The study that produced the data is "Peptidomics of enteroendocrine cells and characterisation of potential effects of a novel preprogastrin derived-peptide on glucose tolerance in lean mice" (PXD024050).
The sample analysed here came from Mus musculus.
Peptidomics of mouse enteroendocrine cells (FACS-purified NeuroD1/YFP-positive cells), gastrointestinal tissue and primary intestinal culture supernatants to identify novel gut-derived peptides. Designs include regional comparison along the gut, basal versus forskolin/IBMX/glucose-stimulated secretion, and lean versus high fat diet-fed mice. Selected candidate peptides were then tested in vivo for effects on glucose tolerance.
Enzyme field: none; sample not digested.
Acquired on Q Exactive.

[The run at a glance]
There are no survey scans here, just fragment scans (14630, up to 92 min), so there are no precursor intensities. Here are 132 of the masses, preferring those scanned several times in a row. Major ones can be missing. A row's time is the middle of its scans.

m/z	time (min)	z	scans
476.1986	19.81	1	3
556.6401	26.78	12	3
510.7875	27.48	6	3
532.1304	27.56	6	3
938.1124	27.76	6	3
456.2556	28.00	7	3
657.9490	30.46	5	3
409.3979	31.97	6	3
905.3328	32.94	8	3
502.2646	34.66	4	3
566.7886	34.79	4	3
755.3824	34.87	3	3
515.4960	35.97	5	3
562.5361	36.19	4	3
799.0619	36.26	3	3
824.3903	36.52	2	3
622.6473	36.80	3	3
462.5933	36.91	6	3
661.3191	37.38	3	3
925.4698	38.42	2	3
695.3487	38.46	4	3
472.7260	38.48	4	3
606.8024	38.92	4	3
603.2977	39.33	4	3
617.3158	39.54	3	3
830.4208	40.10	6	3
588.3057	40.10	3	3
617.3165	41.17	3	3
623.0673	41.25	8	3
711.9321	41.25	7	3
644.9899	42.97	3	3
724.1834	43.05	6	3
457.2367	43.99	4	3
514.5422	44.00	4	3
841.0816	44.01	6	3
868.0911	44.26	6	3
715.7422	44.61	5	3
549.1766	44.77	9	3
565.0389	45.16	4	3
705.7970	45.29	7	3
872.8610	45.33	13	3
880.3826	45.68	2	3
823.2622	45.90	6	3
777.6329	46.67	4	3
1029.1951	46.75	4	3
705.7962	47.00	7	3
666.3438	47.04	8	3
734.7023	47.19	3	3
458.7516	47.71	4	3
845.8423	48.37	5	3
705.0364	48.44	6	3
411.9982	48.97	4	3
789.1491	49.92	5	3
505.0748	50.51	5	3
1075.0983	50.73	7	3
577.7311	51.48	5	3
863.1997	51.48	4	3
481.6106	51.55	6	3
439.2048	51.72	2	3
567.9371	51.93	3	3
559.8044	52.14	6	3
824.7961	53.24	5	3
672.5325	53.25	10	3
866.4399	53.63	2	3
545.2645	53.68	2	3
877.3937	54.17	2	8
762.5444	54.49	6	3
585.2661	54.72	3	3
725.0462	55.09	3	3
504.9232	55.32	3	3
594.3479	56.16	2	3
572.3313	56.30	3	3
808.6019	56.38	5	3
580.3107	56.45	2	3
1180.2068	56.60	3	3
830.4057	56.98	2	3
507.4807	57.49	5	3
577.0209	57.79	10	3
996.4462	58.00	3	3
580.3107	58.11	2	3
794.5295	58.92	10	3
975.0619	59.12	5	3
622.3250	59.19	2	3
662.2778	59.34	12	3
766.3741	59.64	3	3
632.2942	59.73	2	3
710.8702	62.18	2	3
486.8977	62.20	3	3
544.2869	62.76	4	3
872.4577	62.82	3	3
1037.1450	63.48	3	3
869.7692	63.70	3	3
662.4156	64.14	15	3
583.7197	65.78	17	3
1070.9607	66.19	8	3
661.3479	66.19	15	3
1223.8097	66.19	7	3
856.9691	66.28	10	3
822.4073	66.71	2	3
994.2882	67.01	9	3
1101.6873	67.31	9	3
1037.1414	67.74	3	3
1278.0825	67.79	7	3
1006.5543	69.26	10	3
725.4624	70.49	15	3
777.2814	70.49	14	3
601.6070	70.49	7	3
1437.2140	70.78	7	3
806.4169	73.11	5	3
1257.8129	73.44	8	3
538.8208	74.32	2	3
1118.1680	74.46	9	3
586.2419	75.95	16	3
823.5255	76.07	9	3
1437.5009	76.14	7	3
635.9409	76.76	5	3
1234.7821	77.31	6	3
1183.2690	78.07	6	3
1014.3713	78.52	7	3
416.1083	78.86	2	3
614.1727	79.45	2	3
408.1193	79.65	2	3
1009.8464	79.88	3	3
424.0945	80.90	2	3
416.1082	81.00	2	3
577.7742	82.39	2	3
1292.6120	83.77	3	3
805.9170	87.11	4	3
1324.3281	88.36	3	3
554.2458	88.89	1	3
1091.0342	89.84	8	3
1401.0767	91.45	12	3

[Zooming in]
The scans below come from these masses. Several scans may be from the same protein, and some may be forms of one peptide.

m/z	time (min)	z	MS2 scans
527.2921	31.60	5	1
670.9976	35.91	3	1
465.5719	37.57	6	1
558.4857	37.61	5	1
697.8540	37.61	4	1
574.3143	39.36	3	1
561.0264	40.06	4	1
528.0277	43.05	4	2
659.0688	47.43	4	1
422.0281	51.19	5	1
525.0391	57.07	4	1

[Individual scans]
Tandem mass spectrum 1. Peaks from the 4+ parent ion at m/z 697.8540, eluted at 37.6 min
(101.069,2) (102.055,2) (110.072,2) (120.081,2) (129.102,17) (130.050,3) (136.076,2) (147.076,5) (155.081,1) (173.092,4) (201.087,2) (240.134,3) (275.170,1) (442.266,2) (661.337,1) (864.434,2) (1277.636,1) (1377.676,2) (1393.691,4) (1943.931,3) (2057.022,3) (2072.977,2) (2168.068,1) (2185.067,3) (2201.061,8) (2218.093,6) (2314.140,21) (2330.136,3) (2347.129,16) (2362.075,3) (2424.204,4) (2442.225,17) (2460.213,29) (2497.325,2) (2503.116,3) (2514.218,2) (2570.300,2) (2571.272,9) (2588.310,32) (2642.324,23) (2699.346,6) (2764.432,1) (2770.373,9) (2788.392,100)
Labelled peaks:
immonium Q	101.069
immonium E	102.055
y1-NH3	130.050
y1	147.076
a2	173.092
b2	201.087
y2	275.170
b4	442.266
y19-NH3	2201.061
y19	2218.093
y20	2347.129
y21-H2O	2442.225
y21	2460.213
b22	2514.218
y22-H2O	2570.300
y22-NH3	2571.272
y22	2588.310
b23	2642.324
y23-H2O	2699.346
prec	2788.392
First choice: AEKLEALSVREAREEAEEKSEEKQ
Probability correct: 0.90
Other contenders: -
From: Ran-specific GTPase-activating protein (Ranbp1, P34022)

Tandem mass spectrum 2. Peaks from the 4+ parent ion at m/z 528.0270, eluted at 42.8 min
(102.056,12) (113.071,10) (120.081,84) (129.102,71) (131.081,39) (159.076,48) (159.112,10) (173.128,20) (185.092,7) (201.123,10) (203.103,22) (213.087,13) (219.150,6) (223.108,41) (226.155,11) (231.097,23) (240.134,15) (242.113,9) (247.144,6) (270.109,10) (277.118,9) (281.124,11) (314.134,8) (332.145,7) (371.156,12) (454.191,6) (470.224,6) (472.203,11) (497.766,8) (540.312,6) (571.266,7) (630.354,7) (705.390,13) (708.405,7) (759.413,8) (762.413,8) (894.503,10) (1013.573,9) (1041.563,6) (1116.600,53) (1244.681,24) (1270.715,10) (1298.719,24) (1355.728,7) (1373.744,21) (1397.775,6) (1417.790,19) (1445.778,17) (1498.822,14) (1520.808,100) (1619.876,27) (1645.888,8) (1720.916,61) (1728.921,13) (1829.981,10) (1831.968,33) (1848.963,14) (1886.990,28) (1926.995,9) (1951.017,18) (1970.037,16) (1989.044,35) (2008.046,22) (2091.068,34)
Labelled peaks:
immonium E	102.056
immonium F	120.081
a2	131.081
b2	159.076
TV-CO internal	173.128
TV internal	201.123
TE-CO internal	203.103
TE-H2O internal	213.087
VF-CO internal	219.150
y2	223.108
KP internal	226.155
TE internal	231.097
b3-H2O	242.113
VF internal	247.144
FE internal	277.118
TET-H2O internal	314.134
TET internal	332.145
b4-H2O	371.156
b5-H2O	472.203
b6-H2O	571.266
y7	705.390
y8	762.413
y11	1116.600
y12	1244.681
y13-H2O	1355.728
y13	1373.744
y14	1520.808
y15	1619.876
y16	1720.916
y17-H2O	1831.968
b18	1886.990
y18	1951.017
y19	2008.046
First choice: TGTETVFEKPKEGPAKSVFG
Probability correct: 0.99
Other contenders: -
From: Musculoskeletal embryonic nuclear protein 1 (Mustn1, Q99JI1)

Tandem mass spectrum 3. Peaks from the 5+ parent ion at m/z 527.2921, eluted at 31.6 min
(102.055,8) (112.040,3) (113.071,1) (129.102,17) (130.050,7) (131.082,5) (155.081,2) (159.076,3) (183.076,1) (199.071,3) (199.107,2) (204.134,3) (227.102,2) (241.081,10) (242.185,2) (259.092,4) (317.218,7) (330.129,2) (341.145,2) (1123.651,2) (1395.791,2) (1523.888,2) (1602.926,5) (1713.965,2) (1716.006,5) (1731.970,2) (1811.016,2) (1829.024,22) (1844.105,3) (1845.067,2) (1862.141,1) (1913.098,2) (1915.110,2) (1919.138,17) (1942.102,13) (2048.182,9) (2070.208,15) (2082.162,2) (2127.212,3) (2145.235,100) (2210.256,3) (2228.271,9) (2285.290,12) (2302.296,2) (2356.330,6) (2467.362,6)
Labelled peaks:
a1	102.055
b1	130.050
GT-CO internal	131.082
GP internal	155.081
GT internal	159.076
TP internal	199.107
y2	204.134
PE internal	227.102
b2-H2O	241.081
IK internal	242.185
b2	259.092
y3	317.218
b3	330.129
y20(2+)	1123.651
y12	1395.791
y13	1523.888
y16-H2O	1844.105
y17	1919.138
y18	2048.182
y19-H2O	2127.212
y19	2145.235
y20-H2O	2228.271
y21-H2O	2285.290
y22-H2O	2356.330
First choice: [Acetyl]-SEAGTPEGPIKKKRPPVKEEDLKG
Probability correct: 0.99
Other contenders: -
From: Musculoskeletal embryonic nuclear protein 1 (Mustn1, Q99JI1)

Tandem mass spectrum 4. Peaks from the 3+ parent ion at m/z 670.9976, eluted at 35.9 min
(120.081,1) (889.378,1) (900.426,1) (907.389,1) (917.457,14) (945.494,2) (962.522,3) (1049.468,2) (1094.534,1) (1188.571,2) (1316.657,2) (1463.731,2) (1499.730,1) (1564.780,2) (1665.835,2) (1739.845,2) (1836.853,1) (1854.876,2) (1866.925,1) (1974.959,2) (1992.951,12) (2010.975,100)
Labelled peaks:
immonium F	120.081
b8-H2O	889.378
b8	907.389
y8-NH3	945.494
y8	962.522
b10	1049.468
y16	1739.845
b17	1836.853
y17	1854.876
prec	2010.975
First choice: RDYEQAGSAAPSVFSRNR
Probability correct: 0.90
Other contenders: -
From: Musculoskeletal embryonic nuclear protein 1 (Mustn1, Q99JI1)

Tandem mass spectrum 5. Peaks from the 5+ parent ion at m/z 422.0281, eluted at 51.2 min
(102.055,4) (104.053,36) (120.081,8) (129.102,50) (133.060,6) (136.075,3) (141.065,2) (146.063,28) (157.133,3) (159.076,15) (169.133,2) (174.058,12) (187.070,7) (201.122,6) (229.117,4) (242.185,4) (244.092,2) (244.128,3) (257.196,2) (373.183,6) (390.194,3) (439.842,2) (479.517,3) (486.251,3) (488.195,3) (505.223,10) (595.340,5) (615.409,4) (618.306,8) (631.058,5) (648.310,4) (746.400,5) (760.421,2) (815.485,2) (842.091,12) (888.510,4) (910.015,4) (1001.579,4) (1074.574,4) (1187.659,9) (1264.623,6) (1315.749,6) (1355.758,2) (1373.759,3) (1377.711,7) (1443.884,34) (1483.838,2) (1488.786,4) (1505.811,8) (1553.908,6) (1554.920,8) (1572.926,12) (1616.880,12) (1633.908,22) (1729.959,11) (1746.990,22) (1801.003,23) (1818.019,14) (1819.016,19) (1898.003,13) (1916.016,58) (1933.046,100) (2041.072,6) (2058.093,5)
Labelled peaks:
immonium E	102.055
immonium M	104.053
y1	133.060
a1	146.063
DA-CO internal	159.076
b1	174.058
DA internal	187.070
LD-CO internal	201.122
LD internal	229.117
IK internal	242.185
y2-H2O	244.092
DK internal	244.128
KK internal	257.196
y3	390.194
b8-NH3(2+)	486.251
y4-NH3	488.195
y4	505.223
y5	618.306
y6	746.400
y11	1377.711
b12	1488.786
y12	1505.811
y13-NH3	1616.880
y13	1633.908
y14-NH3	1729.959
y14	1746.990
y15-NH3	1801.003
y15	1818.019
y15 isotope	1819.016
y16-NH3	1916.016
y16	1933.046
First choice: [Acetyl]-MDAIKKKMQMLKLDKEN
Probability correct: 0.99
Other contenders: -
From: Tropomyosin beta chain (Tpm2, P58774) (or a close relative)

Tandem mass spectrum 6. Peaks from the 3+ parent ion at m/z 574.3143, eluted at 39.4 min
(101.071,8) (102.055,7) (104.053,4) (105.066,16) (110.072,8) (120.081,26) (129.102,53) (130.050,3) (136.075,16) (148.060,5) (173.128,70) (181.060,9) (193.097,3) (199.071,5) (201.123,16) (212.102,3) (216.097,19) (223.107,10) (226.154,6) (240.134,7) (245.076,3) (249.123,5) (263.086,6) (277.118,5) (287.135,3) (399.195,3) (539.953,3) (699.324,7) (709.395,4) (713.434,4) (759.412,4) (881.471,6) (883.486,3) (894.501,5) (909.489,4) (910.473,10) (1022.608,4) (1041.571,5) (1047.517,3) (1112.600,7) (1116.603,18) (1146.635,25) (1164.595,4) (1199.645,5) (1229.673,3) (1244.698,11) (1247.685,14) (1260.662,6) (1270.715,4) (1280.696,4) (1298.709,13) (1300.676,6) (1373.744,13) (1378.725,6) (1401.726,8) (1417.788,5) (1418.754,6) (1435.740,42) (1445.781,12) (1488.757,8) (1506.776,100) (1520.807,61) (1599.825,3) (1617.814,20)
Compared with scan 2, this peptide measures about 388.16 Da lighter. Recurring here: that scan's y2, y11, y12, y13 and y14.
Labelled peaks:
immonium E	102.055
immonium F	120.081
a2	173.128
b2	201.123
y2	223.107
y11	1116.603
y12	1244.698
y13	1373.744
y14	1520.807
First choice: TVFEKPKEGPAKSVFG
Probability correct: 0.90
Other contenders: -
From: Musculoskeletal embryonic nuclear protein 1 (Mustn1, Q99JI1)

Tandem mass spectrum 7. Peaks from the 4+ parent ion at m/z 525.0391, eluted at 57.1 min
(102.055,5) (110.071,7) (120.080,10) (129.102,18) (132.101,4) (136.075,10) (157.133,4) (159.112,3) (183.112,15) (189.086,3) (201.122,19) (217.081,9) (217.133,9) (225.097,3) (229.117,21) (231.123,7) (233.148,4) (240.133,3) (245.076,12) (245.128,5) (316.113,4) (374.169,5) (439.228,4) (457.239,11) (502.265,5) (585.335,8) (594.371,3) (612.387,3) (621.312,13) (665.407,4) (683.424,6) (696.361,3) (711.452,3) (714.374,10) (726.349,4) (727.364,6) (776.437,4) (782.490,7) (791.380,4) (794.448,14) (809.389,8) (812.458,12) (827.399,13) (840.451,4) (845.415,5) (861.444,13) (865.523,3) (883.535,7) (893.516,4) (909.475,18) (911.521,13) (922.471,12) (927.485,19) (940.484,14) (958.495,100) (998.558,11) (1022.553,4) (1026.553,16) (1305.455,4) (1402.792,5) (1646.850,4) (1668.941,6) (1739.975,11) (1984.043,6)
Labelled peaks:
immonium E	102.055
immonium H	110.071
immonium F	120.080
y1	132.101
ST internal	189.086
a2	201.122
DE-CO internal	217.081
PF-CO internal	217.133
HS internal	225.097
b2	229.117
y2	233.148
DE internal	245.076
PF internal	245.128
DEA internal	316.113
PFE internal	374.169
y4-H2O	439.228
y4	457.239
PFEK internal	502.265
y5	585.335
y6-H2O	696.361
y6	714.374
PFEKHS internal	726.349
b7	727.364
a8	812.458
b8	840.451
y7	861.444
y8-H2O	940.484
y8	958.495
b10-H2O	1022.553
y15	1668.941
y16	1739.975
y18	1984.043
First choice: LDEAAARLLSVPFEKHSTL
Probability correct: 0.98
Other contenders: -
From: 6-phosphogluconolactonase (Pgls, Q9CQ60)

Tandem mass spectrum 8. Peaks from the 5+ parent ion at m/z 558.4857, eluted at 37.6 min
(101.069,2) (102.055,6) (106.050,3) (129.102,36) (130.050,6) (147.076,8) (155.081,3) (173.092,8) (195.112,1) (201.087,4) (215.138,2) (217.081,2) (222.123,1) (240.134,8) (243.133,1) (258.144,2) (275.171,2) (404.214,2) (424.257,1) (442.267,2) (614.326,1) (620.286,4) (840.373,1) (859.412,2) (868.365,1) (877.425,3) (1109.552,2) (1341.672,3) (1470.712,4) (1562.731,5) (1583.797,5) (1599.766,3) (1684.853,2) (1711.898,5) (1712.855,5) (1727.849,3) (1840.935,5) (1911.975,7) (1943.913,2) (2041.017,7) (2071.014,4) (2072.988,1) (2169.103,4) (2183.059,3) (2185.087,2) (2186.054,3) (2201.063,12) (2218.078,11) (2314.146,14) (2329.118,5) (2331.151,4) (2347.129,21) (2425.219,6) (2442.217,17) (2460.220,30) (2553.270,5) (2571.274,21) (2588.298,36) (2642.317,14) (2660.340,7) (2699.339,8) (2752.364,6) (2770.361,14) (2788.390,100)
Same neutral mass as scan 1, at another charge and at about the same time. The peaks in common include scan 1's b4, b23, y1, y2, y19, y20, y21 and y22.
Labelled peaks:
immonium Q	101.069
immonium E	102.055
y1-NH3	130.050
y1	147.076
a2	173.092
b2	201.087
LE-CO internal	215.138
SE internal	217.081
LE internal	243.133
y2-NH3	258.144
y2	275.171
y3	404.214
b4-H2O	424.257
b4	442.267
y5	620.286
y7-H2O	859.412
y7	877.425
y19(2+)	1109.552
y13	1562.731
b15	1711.898
b17	1911.975
b18	2041.017
b19	2169.103
y19-NH3	2201.063
y19	2218.078
y20-H2O	2329.118
y20	2347.129
y21-H2O	2442.217
y21	2460.220
y22-NH3	2571.274
y22	2588.298
b23	2642.317
y23-H2O	2699.339
prec	2788.390
First choice: AEKLEALSVREAREEAEEKSEEKQ
Probability correct: 0.99
Other contenders: -
From: Ran-specific GTPase-activating protein (Ranbp1, P34022)

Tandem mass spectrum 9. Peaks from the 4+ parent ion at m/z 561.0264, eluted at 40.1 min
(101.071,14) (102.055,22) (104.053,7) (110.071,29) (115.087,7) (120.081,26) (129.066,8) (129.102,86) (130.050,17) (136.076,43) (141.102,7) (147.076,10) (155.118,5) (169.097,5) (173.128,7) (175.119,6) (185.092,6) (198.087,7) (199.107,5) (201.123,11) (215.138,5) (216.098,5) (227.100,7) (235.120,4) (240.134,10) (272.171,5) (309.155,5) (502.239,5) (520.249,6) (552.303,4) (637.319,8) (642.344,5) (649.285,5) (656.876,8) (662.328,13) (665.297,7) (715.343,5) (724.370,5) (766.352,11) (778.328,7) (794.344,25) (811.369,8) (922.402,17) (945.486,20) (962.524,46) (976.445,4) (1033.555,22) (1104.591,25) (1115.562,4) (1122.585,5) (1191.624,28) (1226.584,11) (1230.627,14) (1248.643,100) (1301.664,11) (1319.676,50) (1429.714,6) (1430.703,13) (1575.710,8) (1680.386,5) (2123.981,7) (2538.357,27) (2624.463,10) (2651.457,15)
Labelled peaks:
immonium Q	101.071
immonium E	102.055
immonium M	104.053
immonium F	120.081
AG internal	129.066
immonium Y	136.076
AP-CO internal	141.102
AP internal	169.097
y1	175.119
PS internal	185.092
AGS-H2O internal	198.087
AGS internal	216.098
AAP internal	240.134
b4	502.239
y5-NH3	662.328
b5	665.297
y14(2+)	724.370
a6	766.352
b6	794.344
b7	922.402
y8-NH3	945.486
y8	962.524
y9	1033.555
y10	1104.591
y11	1191.624
y12-H2O	1230.627
y12	1248.643
y13-H2O	1301.664
y13	1319.676
y14-H2O	1429.714
y14-NH3	1430.703
y19-H2O	2123.981
First choice: VMRDYEQAGSAAPSVFSRNR
Probability correct: 0.99
Other contenders: -
From: Musculoskeletal embryonic nuclear protein 1 (Mustn1, Q99JI1)

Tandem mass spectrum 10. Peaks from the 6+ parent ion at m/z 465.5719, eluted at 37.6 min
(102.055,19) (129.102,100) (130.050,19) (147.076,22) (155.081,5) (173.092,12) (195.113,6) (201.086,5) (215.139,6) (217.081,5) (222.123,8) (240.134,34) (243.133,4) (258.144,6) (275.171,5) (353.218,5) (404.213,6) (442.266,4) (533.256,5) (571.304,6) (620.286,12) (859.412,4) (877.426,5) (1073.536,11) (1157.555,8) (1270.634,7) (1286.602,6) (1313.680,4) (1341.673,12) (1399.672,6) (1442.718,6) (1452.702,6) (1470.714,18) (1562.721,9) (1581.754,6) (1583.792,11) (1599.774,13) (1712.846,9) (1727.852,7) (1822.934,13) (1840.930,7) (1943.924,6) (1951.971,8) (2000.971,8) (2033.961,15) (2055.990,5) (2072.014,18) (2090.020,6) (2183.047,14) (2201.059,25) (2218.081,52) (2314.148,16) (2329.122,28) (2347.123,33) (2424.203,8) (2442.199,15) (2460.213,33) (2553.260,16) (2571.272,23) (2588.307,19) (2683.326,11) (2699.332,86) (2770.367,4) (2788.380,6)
The same neutral mass as scan 1, at another charge and at about the same time. The peaks in common include that scan's b2, b4, y1, y2, y19, y20, y21 and y22.
Labelled peaks:
immonium E	102.055
y1-NH3	130.050
y1	147.076
a2	173.092
b2	201.086
LE-CO internal	215.139
SE internal	217.081
LE internal	243.133
y2-NH3	258.144
y2	275.171
y3	404.213
b4	442.266
y4	533.256
b5	571.304
y5	620.286
y7-H2O	859.412
y7	877.426
y13	1562.721
y17	2033.961
y19-NH3	2201.059
y19	2218.081
y20-H2O	2329.122
y20	2347.123
y21-H2O	2442.199
y21	2460.213
y22-NH3	2571.272
y22	2588.307
y23-H2O	2699.332
prec	2788.380
First choice: AEKLEALSVREAREEAEEKSEEKQ
Probability correct: 0.99
Other contenders: -
From: Ran-specific GTPase-activating protein (Ranbp1, P34022)

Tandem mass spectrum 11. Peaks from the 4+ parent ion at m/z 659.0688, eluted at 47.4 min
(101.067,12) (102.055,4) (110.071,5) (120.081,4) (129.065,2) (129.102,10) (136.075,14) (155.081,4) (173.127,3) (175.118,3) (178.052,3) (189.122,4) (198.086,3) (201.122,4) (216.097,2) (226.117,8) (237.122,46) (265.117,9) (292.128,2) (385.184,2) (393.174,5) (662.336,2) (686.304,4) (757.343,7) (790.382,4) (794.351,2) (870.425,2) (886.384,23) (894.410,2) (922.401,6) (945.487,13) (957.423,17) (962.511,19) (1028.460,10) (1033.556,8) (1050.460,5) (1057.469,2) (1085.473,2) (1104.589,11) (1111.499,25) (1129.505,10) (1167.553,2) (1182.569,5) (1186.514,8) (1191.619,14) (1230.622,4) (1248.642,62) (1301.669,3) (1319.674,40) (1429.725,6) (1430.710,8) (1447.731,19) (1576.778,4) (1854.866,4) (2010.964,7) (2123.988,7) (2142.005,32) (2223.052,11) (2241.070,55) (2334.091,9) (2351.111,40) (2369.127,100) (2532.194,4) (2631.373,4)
Against scan 9, this peptide measures about 392.17 Da heavier. Recurring here: scan 9's y1, y8, y9, y10, y11, y12 and y13. Moved by the same mass: that scan's b4 to 894.410 (b7 here), b5 to 1057.469 (b8 here), b6 to 1186.514 (b9 here).
Labelled peaks:
immonium E	102.055
immonium F	120.081
AG internal	129.065
immonium Y	136.075
y1	175.118
AGS-H2O internal	198.086
AGS internal	216.097
a2	237.122
b2	265.117
YQ internal	292.128
b3	393.174
y5-NH3	662.336
y21(3+)	790.382
y16(2+)	870.425
b7	894.410
y8-NH3	945.487
y8	962.511
y9	1033.556
b8	1057.469
y10	1104.589
b9	1186.514
y11	1191.619
y12-H2O	1230.622
y12	1248.642
y13-H2O	1301.669
y13	1319.674
y14-H2O	1429.725
y14-NH3	1430.710
y14	1447.731
y15	1576.778
y17	1854.866
y18	2010.964
y19-H2O	2123.988
y19	2142.005
y20-H2O	2223.052
y20	2241.070
y21-H2O	2351.111
y21	2369.127
y22	2532.194
First choice: TYQVMRDYEQAGSAAPSVFSRNR
Probability correct: 0.99
Other contenders: -
From: Musculoskeletal embryonic nuclear protein 1 (Mustn1, Q99JI1)

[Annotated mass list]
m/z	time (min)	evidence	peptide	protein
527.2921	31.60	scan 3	[Acetyl]-SEAGTPEGPIKKKRPPVKEEDLKG	Mustn1
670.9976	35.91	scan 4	RDYEQAGSAAPSVFSRNR	Mustn1
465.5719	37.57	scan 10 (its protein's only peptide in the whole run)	AEKLEALSVREAREEAEEKSEEKQ	Ranbp1 (rests on one peptide)
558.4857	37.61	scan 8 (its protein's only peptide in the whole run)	AEKLEALSVREAREEAEEKSEEKQ	Ranbp1 (rests on one peptide)
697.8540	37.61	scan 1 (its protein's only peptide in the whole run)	AEKLEALSVREAREEAEEKSEEKQ	Ranbp1 (rests on one peptide)
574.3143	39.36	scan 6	TVFEKPKEGPAKSVFG	Mustn1
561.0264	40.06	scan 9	VMRDYEQAGSAAPSVFSRNR	Mustn1
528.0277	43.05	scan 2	TGTETVFEKPKEGPAKSVFG	Mustn1
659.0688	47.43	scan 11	TYQVMRDYEQAGSAAPSVFSRNR	Mustn1
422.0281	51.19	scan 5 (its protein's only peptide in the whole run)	[Acetyl]-MDAIKKKMQMLKLDKEN	Tpm2 (or a close relative) (rests on one peptide)
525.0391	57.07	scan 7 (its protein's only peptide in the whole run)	LDEAAARLLSVPFEKHSTL	Pgls (rests on one peptide)

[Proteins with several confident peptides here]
- Scans 2, 3, 4, 6, 9 and 11: 6 peptides of Musculoskeletal embryonic nuclear protein 1 (Mustn1, Q99JI1). These scans cover residues 2-25 and 40-82 of its 82 residues.